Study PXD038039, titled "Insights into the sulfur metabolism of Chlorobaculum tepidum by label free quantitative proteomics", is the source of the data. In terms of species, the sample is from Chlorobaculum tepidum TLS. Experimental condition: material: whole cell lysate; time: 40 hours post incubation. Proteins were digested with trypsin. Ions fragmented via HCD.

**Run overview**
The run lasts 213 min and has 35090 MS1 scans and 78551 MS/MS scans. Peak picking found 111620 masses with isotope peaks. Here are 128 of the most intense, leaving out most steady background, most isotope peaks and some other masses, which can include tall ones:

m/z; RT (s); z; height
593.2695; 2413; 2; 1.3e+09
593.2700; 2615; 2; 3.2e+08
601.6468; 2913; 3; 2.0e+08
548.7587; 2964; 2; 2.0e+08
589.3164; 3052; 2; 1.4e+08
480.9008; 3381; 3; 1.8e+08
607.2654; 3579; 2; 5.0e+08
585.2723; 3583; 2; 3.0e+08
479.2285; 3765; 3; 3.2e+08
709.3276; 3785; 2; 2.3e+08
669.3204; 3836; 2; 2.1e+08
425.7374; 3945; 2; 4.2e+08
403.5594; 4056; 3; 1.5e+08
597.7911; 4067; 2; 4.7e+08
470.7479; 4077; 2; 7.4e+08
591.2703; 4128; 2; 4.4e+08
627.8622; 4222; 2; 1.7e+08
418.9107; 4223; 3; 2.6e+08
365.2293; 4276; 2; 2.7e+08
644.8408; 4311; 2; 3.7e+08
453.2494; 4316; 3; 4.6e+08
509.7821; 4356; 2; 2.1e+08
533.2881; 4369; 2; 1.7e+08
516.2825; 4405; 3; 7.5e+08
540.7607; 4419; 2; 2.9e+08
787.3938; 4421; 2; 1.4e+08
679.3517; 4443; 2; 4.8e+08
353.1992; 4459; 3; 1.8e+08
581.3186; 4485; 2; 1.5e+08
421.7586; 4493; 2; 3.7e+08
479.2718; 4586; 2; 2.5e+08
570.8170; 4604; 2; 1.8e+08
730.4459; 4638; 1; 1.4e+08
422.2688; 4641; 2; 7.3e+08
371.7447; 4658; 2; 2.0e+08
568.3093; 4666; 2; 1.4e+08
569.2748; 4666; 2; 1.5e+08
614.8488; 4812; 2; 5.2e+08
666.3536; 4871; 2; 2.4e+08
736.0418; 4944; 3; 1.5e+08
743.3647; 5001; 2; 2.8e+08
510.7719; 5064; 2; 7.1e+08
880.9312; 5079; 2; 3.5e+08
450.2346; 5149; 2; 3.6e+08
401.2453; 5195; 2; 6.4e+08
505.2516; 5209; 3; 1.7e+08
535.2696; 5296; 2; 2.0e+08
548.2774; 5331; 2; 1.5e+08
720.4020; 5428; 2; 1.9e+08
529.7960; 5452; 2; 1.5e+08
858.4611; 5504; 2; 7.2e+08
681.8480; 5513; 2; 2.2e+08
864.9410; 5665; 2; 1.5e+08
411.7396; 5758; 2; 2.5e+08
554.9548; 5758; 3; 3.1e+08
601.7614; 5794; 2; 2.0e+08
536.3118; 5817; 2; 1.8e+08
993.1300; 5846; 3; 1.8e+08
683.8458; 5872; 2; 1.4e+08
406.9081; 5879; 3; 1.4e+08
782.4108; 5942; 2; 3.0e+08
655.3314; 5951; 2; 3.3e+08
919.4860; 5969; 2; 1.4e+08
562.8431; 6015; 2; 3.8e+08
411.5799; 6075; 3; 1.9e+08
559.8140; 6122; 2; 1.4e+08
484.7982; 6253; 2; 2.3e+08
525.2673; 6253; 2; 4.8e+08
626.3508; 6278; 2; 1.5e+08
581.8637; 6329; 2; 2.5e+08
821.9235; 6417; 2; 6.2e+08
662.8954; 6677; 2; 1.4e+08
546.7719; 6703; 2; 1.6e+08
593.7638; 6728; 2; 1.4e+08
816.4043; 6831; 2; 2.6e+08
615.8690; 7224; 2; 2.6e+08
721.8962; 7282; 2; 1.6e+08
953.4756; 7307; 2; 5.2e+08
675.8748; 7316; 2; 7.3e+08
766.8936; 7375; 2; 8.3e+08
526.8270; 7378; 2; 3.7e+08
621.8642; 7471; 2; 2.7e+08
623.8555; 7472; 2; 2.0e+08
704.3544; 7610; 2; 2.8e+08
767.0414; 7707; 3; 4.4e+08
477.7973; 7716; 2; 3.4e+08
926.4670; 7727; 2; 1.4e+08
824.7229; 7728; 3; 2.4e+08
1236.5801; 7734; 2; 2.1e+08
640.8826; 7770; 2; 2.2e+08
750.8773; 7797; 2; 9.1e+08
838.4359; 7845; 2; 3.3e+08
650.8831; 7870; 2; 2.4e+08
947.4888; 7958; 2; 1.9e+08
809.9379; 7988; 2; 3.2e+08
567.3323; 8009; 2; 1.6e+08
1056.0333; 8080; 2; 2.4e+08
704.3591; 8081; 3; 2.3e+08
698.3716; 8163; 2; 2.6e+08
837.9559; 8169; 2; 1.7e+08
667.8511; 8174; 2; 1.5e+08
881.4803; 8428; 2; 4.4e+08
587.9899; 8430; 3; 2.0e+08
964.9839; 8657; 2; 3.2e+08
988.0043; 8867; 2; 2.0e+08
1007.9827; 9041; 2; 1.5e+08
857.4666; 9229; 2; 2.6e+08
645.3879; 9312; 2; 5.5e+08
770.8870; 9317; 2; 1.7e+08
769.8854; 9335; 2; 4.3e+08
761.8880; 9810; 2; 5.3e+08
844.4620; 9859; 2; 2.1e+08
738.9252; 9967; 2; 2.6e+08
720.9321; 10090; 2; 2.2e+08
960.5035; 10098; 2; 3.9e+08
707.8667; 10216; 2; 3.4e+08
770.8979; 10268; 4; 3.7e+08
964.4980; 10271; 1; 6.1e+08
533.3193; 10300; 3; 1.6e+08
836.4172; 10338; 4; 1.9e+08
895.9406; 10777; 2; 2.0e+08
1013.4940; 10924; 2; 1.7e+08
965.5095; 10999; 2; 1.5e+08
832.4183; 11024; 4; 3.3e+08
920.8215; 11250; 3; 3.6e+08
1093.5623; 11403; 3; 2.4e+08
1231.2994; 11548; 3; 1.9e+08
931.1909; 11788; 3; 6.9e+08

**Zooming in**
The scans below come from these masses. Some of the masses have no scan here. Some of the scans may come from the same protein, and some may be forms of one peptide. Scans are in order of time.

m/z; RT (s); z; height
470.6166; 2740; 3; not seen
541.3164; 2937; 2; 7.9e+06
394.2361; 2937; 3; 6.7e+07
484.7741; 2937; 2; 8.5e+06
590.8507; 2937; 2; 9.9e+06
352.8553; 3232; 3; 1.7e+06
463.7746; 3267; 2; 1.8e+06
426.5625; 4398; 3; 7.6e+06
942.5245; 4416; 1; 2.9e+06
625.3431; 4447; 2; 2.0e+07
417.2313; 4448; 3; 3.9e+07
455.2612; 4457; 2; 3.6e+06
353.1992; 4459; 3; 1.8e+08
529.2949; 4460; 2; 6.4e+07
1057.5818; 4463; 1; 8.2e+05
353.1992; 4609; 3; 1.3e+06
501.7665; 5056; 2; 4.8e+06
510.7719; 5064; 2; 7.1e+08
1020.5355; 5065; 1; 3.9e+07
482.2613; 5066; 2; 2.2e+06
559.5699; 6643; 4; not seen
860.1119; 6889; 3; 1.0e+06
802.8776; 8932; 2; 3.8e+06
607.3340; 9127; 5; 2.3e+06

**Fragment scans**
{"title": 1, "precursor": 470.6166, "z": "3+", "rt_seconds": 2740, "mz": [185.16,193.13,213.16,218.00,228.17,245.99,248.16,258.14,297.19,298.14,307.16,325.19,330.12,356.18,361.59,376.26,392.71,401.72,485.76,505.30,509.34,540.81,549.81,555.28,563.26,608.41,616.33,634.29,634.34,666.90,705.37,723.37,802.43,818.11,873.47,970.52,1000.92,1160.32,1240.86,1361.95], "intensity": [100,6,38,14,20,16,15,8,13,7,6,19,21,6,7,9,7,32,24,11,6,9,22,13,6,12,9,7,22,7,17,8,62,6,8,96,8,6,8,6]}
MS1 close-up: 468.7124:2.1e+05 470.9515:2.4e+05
Identified fragments: [(248.16, "y2"), (376.26, "y3"), (505.30, "y4"), (634.34, "y5"), (705.37, "y6"), (802.43, "y7"), (401.72, "y7^2"), (873.47, "y8"), (970.52, "y9"), (485.76, "y9^2"), (549.81, "y10^2"), (213.16, "b2"), (608.41, "b6"), (616.33, "y5-H2O"), (392.71, "y7-H2O^2"), (540.81, "y10-H2O^2"), (185.16, "a2"), (228.17, "internal VK"), (258.14, "internal EK"), (297.19, "internal KPA"), (298.14, "internal PAE"), (555.28, "internal PAEEK")]
Best hit: VIVKPAPAEEKTK
Confidence: 0.99
From: Co-chaperonin GroES (groES, Q8KF03)

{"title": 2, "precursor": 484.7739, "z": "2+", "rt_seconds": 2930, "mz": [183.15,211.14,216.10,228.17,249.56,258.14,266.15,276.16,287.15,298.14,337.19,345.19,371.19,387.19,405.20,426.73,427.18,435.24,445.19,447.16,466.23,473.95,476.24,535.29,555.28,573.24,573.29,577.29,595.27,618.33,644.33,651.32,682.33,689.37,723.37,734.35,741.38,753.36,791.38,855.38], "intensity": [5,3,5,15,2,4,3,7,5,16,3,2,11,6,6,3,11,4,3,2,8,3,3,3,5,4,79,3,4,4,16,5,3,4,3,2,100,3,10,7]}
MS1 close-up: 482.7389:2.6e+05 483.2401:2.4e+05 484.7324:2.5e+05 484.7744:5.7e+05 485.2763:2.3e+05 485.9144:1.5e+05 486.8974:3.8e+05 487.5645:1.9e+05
Identified fragments: [(276.16, "y2"), (405.20, "y3"), (476.24, "y4"), (573.29, "y5"), (287.15, "y5^2"), (644.33, "y6"), (741.38, "y7"), (371.19, "y7^2"), (435.24, "y8^2"), (228.17, "b2"), (258.14, "y2-H2O"), (387.19, "y3-H2O"), (555.28, "y5-H2O"), (723.37, "y7-H2O"), (426.73, "y8-NH3^2"), (211.14, "b2-NH3"), (266.15, "internal PAP"), (298.14, "internal PAE"), (337.19, "internal PAPA"), (427.18, "internal PAEE"), (466.23, "internal PAPAE"), (595.27, "internal PAPAEE")]
Best hit: VKPAPAEEK
Confidence: 0.99
From: Co-chaperonin GroES (groES, Q8KF03)

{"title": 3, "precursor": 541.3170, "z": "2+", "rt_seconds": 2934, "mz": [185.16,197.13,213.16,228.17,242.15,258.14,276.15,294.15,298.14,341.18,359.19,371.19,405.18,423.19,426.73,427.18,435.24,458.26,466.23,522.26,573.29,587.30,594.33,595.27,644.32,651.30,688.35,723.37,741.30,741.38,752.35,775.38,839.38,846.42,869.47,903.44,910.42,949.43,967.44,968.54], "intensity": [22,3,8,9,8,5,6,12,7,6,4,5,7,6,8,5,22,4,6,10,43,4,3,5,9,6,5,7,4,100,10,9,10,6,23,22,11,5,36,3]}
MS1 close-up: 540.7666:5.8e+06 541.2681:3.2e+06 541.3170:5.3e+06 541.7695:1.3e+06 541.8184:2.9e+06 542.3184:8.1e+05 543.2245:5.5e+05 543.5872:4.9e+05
Compared with scan 2, the neutral mass is about 113.09 Da heavier. The two peak together, so the shorter may have broken off the longer in the ion source. Shared peaks include scan 2's y2, y5, y6, y7, y7^2 and y8^2.
Identified fragments: [(276.15, "y2"), (573.29, "y5"), (644.32, "y6"), (741.38, "y7"), (371.19, "y7^2"), (869.47, "y8"), (435.24, "y8^2"), (968.54, "y9"), (213.16, "b2"), (258.14, "y2-H2O"), (723.37, "y7-H2O"), (426.73, "y8-NH3^2"), (185.16, "a2"), (228.17, "internal VK"), (298.14, "internal PAE"), (427.18, "internal PAEE"), (466.23, "internal PAPAE"), (595.27, "internal PAPAEE")]
Best hit: IVKPAPAEEK
Confidence: 0.99
From: Co-chaperonin GroES (groES, Q8KF03)

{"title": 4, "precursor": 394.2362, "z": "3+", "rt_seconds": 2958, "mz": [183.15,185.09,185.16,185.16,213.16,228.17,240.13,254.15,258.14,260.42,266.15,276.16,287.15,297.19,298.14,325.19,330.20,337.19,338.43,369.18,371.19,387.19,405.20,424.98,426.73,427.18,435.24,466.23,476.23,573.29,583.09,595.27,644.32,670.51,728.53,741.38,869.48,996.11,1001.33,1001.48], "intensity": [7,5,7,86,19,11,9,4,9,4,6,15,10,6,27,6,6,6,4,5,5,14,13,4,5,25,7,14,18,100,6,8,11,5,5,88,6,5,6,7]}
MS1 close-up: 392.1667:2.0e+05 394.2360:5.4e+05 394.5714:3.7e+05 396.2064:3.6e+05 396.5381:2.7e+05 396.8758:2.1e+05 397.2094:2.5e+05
Relative to scan 3, this peptide measures about 99.07 Da heavier. The two peak together, so the shorter may have broken off the longer in the ion source. Recurring here: scan 3's y2, y5, y6, y7, y7^2, y8 and y8^2.
Identified fragments: [(276.16, "y2"), (405.20, "y3"), (476.23, "y4"), (573.29, "y5"), (287.15, "y5^2"), (644.32, "y6"), (741.38, "y7"), (371.19, "y7^2"), (869.48, "y8"), (435.24, "y8^2"), (213.16, "b2"), (258.14, "y2-H2O"), (387.19, "y3-H2O"), (426.73, "y8-NH3^2"), (185.16, "a2"), (228.17, "internal VK"), (240.13, "internal APA"), (266.15, "internal PAP"), (297.19, "internal KPA"), (298.14, "internal PAE"), (337.19, "internal PAPA"), (369.18, "internal APAE"), (427.18, "internal PAEE"), (466.23, "internal PAPAE"), (595.27, "internal PAPAEE")]
Best hit: VIVKPAPAEEK
Confidence: 0.99
From: Co-chaperonin GroES (groES, Q8KF03)

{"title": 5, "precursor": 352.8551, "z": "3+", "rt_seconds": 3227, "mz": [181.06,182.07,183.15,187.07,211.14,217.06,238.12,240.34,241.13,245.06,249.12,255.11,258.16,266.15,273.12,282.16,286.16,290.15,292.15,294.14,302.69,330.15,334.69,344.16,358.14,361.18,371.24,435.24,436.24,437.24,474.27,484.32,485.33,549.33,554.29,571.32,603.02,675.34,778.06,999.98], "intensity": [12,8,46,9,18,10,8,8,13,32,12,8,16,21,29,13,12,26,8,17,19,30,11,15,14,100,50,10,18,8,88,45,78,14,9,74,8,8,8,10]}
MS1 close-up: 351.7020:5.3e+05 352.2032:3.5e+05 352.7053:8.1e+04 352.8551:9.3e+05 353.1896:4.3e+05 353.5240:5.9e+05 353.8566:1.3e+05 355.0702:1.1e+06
Identified fragments: [(290.15, "y2"), (361.18, "y3"), (474.27, "y4"), (571.32, "y5"), (286.16, "y5^2"), (245.06, "b2"), (358.14, "b3"), (292.15, "b5^2"), (273.12, "y2-NH3"), (344.16, "y3-NH3"), (554.29, "y5-NH3"), (181.06, "b2-CH4SO"), (294.14, "b3-CH4SO"), (217.06, "a2"), (330.15, "a3"), (183.15, "internal PL-CO"), (187.07, "internal AD"), (211.14, "internal PL")]
Best hit: M[Oxidation]N[Ammonia-loss]LKPLADR
Confidence: 0.75
From: Co-chaperonin GroES (groES, Q8KF03), if the peptide is right

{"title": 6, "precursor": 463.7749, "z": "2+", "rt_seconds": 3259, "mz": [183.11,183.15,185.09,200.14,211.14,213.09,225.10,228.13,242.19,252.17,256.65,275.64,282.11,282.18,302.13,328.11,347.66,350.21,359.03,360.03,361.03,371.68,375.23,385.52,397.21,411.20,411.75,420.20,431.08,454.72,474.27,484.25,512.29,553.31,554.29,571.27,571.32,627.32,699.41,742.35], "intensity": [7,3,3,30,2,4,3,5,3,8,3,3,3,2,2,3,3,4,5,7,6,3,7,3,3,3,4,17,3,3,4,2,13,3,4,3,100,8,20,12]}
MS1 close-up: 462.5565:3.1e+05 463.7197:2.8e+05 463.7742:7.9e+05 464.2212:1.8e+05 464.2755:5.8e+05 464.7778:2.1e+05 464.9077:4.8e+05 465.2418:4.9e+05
Identified fragments: [(474.27, "y4"), (571.32, "y5"), (699.41, "y6"), (350.21, "y6^2"), (228.13, "b2"), (553.31, "y5-H2O"), (554.29, "y5-NH3"), (200.14, "a2"), (183.15, "internal PL-CO"), (211.14, "internal PL"), (242.19, "internal LK"), (282.18, "internal PLA"), (397.21, "internal PLAD")]
Best hit: NLKPLADR
Confidence: 0.90
From: Co-chaperonin GroES (groES, Q8KF03)

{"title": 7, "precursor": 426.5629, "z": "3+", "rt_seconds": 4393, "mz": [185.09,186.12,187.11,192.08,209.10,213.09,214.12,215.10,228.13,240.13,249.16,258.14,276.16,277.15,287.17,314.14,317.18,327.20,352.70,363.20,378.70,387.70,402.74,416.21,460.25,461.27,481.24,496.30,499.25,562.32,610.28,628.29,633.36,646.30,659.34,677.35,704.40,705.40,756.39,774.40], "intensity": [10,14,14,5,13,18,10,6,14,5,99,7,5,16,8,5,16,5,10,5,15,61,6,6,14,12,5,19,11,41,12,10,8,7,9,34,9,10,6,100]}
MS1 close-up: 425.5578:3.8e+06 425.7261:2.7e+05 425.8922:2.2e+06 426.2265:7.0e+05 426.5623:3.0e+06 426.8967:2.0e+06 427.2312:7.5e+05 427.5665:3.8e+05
Identified fragments: [(276.16, "y2"), (461.27, "y4"), (562.32, "y5"), (677.35, "y6"), (774.40, "y7"), (387.70, "y7^2"), (228.13, "b3"), (258.14, "y2-H2O"), (659.34, "y6-H2O"), (756.39, "y7-H2O"), (378.70, "y7-H2O^2"), (185.09, "internal PD-CO"), (186.12, "internal GK"), (213.09, "internal PD"), (249.16, "internal LY-CO"), (277.15, "internal LY"), (287.17, "internal TGK"), (314.14, "internal PDT"), (416.21, "internal TGKE"), (499.25, "internal PDTGK"), (628.29, "internal PDTGKE")]
Best hit: GGLYIPDTGKEK
Confidence: 0.99
From: Co-chaperonin GroES (groES, Q8KF03)

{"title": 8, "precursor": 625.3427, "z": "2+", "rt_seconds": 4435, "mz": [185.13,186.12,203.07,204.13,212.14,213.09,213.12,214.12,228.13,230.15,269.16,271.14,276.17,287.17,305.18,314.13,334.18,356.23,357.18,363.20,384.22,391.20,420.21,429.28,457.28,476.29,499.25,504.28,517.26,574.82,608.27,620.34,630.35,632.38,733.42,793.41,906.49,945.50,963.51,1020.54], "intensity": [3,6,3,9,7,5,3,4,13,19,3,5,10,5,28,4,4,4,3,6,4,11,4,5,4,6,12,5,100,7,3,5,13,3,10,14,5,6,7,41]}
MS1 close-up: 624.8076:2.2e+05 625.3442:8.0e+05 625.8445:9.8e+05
Identified fragments: [(204.13, "y2"), (305.18, "y3"), (420.21, "y4"), (517.26, "y5"), (630.35, "y6"), (793.41, "y7"), (906.49, "y8"), (963.51, "y9"), (1020.54, "y10"), (574.82, "y11^2"), (230.15, "b2"), (287.17, "b3"), (457.28, "b5"), (620.34, "b6"), (733.42, "b7"), (945.50, "b9"), (186.12, "y2-H2O"), (499.25, "y5-H2O"), (212.14, "b2-H2O"), (213.12, "b2-NH3"), (269.16, "b3-H2O"), (429.28, "a5"), (213.09, "internal PD"), (228.13, "internal GGL"), (314.13, "internal PDT"), (334.18, "internal GLY"), (356.23, "internal KGGL"), (391.20, "internal GGLY")]
Best hit: TKGGLYIPDTGK
Confidence: 0.99
From: Co-chaperonin GroES (groES, Q8KF03)

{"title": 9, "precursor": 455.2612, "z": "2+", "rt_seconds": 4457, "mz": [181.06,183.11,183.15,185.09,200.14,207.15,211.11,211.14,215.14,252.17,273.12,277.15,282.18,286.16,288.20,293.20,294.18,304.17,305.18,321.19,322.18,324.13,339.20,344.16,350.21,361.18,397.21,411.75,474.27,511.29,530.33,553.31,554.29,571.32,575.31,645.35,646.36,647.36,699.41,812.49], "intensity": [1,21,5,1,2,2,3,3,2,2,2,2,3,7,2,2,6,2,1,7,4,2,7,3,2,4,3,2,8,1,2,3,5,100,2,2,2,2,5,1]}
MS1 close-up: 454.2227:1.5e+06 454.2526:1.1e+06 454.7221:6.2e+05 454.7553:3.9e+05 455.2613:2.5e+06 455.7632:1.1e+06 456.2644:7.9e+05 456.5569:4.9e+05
Against scan 6, the neutral mass is about 17.03 Da lighter. Recurring here: scan 6's y4, y5, y6 and y6^2. Shifted by that mass: scan 6's b2 to 211.11.
Identified fragments: [(361.18, "y3"), (474.27, "y4"), (571.32, "y5"), (286.16, "y5^2"), (699.41, "y6"), (350.21, "y6^2"), (211.11, "b2"), (339.20, "b3"), (273.12, "y2-NH3"), (344.16, "y3-NH3"), (553.31, "y5-H2O"), (554.29, "y5-NH3"), (277.15, "y5-H2O^2"), (321.19, "b3-H2O"), (322.18, "b3-NH3"), (183.11, "a2"), (183.15, "internal PL-CO"), (211.14, "internal PL"), (282.18, "internal PLA"), (397.21, "internal PLAD")]
Best hit: N[Ammonia-loss]LKPLADR
Confidence: 0.75
From: Co-chaperonin GroES (groES, Q8KF03), if the peptide is right

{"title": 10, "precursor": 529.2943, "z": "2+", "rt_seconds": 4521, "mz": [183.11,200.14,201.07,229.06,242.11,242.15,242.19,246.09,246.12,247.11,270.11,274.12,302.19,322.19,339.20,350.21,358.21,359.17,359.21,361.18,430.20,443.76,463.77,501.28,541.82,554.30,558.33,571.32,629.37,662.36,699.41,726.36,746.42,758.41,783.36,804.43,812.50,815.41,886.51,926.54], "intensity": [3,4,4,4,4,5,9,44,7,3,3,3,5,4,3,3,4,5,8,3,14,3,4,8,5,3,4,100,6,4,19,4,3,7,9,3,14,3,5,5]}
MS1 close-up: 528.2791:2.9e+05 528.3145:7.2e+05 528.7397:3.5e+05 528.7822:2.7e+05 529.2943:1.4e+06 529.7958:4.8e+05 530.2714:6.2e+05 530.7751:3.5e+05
Compared with scan 6, the neutral mass is about 131.04 Da heavier. The peaks in common include scan 6's y5, y6 and y6^2. Shifted by that mass: that scan's b2 to 359.17 (b3 here).
Identified fragments: [(361.18, "y3"), (571.32, "y5"), (699.41, "y6"), (350.21, "y6^2"), (812.50, "y7"), (926.54, "y8"), (463.77, "y8^2"), (246.09, "b2"), (359.17, "b3"), (554.30, "y5-NH3"), (229.06, "b2-NH3"), (242.19, "internal LK")]
Best hit: MNLKPLADR
Confidence: 0.99
From: Co-chaperonin GroES (groES, Q8KF03)

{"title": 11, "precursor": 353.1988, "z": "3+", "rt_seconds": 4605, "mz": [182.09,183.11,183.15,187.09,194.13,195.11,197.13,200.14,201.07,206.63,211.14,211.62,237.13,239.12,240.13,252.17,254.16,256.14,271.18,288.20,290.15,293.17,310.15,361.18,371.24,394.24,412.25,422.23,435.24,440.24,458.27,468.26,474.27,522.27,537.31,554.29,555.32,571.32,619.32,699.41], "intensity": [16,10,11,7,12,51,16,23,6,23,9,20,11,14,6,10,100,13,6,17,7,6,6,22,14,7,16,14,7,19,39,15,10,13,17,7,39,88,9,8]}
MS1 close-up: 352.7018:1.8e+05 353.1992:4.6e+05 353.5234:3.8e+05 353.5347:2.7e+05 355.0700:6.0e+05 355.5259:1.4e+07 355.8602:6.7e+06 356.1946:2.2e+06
The same neutral mass as scan 10, in a different charge state. Recurring here: scan 10's y3, y5 and y6.
Identified fragments: [(290.15, "y2"), (361.18, "y3"), (474.27, "y4"), (571.32, "y5"), (699.41, "y6"), (554.29, "y5-NH3")]
Best hit: MNLKPLADR
Confidence: 0.99
From: Co-chaperonin GroES (groES, Q8KF03)

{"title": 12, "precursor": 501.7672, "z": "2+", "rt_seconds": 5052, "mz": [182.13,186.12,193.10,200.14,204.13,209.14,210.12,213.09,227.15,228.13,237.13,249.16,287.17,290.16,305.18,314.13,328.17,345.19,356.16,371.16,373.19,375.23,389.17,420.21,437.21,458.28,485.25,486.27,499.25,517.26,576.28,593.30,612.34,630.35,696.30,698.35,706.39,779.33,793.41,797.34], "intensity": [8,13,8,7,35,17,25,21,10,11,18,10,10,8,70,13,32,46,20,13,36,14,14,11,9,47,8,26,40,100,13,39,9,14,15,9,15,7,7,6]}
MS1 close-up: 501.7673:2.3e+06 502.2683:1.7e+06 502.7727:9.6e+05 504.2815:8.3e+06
Identified fragments: none
Best hit: none found

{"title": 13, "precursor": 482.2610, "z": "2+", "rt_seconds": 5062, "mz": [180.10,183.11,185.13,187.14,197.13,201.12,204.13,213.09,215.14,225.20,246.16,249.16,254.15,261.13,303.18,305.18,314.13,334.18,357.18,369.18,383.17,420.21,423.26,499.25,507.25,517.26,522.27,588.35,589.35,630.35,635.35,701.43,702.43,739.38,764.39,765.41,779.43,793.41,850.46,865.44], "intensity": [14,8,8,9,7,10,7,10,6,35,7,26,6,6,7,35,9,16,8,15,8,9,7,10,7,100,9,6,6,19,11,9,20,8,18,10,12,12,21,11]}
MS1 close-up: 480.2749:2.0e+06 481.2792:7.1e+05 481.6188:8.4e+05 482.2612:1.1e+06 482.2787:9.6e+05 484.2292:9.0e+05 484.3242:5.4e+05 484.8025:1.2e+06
Against scan 8, this peptide measures about 286.16 Da lighter. The peaks in common include scan 8's y2, y3, y4, y5, y6 and y7. Moved by the same mass: scan 8's b6 to 334.18 (b3 here).
Identified fragments: [(204.13, "y2"), (305.18, "y3"), (420.21, "y4"), (517.26, "y5"), (630.35, "y6"), (793.41, "y7"), (334.18, "b3"), (499.25, "y5-H2O"), (314.13, "internal PDT")]
Best hit: GLYIPDTGK
Confidence: 0.99
From: Co-chaperonin GroES (groES, Q8KF03)

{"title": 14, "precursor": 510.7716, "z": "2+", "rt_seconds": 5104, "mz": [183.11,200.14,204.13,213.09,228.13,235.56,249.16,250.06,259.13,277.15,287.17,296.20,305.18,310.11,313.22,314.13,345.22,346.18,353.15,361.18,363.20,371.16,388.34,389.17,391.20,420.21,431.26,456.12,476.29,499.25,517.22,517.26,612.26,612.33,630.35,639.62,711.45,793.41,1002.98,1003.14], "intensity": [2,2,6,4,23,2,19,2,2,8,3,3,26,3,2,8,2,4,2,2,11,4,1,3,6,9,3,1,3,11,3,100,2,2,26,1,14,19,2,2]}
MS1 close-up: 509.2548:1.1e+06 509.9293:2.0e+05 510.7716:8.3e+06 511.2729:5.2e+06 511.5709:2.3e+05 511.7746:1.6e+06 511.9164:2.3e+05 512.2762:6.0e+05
Against scan 13, the neutral mass is about 57.02 Da heavier. The peaks in common include scan 13's y2, y3, y4, y5, y6 and y7. Shifted by that mass: that scan's b3 to 391.20 (b4 here).
Identified fragments: [(204.13, "y2"), (305.18, "y3"), (420.21, "y4"), (517.26, "y5"), (259.13, "y5^2"), (630.35, "y6"), (793.41, "y7"), (228.13, "b3"), (391.20, "b4"), (287.17, "y3-H2O"), (499.25, "y5-H2O"), (612.33, "y6-H2O"), (200.14, "a3"), (363.20, "a4"), (213.09, "internal PD"), (249.16, "internal LY-CO"), (277.15, "internal LY"), (314.13, "internal PDT"), (371.16, "internal PDTG")]
Best hit: GGLYIPDTGK
Confidence: 0.99
From: Co-chaperonin GroES (groES, Q8KF03)

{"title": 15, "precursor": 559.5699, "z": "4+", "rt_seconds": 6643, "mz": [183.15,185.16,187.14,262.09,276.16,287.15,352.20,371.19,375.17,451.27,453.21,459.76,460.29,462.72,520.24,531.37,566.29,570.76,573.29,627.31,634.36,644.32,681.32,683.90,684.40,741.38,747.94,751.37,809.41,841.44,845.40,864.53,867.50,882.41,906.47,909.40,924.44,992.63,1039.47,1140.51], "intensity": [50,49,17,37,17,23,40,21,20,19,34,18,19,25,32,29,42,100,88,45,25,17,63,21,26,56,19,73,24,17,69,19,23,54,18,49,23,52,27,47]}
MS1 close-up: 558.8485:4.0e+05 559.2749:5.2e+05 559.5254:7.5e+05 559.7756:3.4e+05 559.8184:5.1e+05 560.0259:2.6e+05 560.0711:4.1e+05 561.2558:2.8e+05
Compared with scan 4, the neutral mass is about 1054.56 Da heavier. Shared peaks include that scan's y2, y5, y5^2, y6, y7 and y7^2.
Identified fragments: [(276.16, "y2"), (573.29, "y5"), (287.15, "y5^2"), (644.32, "y6"), (741.38, "y7"), (371.19, "y7^2"), (262.09, "b2"), (375.17, "b3"), (634.36, "b11^2"), (683.90, "b12^2"), (747.94, "b13^2"), (684.40, "b12^2 M+1")]
Best hit: M[Oxidation]NLKPLADRVIVKPAPAEEK
Confidence: 0.90
From: Co-chaperonin GroES (groES, Q8KF03)
Likely interfering peptide: TLHVGEGGMVITDDKDIYDR [z=4] - b3 352.20, b4 451.27, y3 453.21, y4 566.29, y5 681.32, b8 751.37, y6 809.41, b9 882.41, y7 924.44, y8 1039.47, y9 1140.51

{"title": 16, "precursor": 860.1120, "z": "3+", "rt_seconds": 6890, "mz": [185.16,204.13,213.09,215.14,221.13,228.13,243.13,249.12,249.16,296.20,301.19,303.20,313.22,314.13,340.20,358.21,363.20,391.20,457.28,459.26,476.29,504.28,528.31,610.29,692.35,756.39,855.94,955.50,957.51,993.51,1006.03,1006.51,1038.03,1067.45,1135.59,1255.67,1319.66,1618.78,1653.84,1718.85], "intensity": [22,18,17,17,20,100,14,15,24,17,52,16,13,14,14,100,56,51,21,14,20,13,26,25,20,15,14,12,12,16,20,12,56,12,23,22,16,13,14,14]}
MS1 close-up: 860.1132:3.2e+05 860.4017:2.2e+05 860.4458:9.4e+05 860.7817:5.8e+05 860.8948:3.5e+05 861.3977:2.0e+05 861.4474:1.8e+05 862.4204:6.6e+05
Against scan 14, the neutral mass is about 1557.79 Da heavier. Shared peaks include scan 14's b3, b4 and y2. Moved by the same mass, divided by the ion's charge: scan 14's y5^2 to 1038.03 (y20^2 here).
Identified fragments: [(204.13, "y2"), (301.19, "y3"), (358.21, "y4"), (457.28, "y5"), (528.31, "y6"), (1319.66, "y13"), (1038.03, "y20^2"), (228.13, "b3"), (391.20, "b4"), (504.28, "b5"), (340.20, "y4-H2O"), (1255.67, "y13-CH4SO"), (1006.03, "y20-CH4SO^2"), (363.20, "a4"), (476.29, "a5"), (213.09, "internal PD"), (314.13, "internal PDT")]
Best hit: GGLYIPDTGKEKPM[Oxidation]YGEVVAVGPGK
Confidence: 0.90
From: Co-chaperonin GroES (groES, Q8KF03)

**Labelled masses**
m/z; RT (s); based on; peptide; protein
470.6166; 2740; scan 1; VIVKPAPAEEKTK; groES
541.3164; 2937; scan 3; IVKPAPAEEK; groES
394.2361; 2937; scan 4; VIVKPAPAEEK; groES
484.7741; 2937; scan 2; VKPAPAEEK; groES
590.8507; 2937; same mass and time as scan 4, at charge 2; VIVKPAPAEEK; groES
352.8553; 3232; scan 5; M[Oxidation]N[Ammonia-loss]LKPLADR (uncertain); groES, if the peptide is right
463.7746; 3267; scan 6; NLKPLADR; groES
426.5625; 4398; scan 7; GGLYIPDTGKEK; groES
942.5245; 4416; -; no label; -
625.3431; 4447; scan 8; TKGGLYIPDTGK; groES
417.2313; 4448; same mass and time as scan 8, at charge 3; TKGGLYIPDTGK; groES
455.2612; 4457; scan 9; N[Ammonia-loss]LKPLADR (uncertain); groES, if the peptide is right
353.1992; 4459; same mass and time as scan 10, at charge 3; MNLKPLADR; groES
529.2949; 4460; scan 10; MNLKPLADR; groES
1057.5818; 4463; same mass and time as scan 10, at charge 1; MNLKPLADR; groES
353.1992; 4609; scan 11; MNLKPLADR; groES
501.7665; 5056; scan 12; no label; -
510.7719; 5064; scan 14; GGLYIPDTGK; groES
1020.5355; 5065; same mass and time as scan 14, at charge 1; GGLYIPDTGK; groES
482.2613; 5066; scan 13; GLYIPDTGK; groES
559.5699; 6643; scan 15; M[Oxidation]NLKPLADRVIVKPAPAEEK; groES
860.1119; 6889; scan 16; GGLYIPDTGKEKPM[Oxidation]YGEVVAVGPGK; groES
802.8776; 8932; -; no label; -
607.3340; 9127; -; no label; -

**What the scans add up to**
- Scans 1, 2, 3, 4, 6, 7, 8, 10, 11, 13, 14, 15 and 16: 12 peptides of Co-chaperonin GroES (groES, Q8KF03). These scans cover residues 1-47 of its 95 residues. Scans 5 and 9 may belong here too.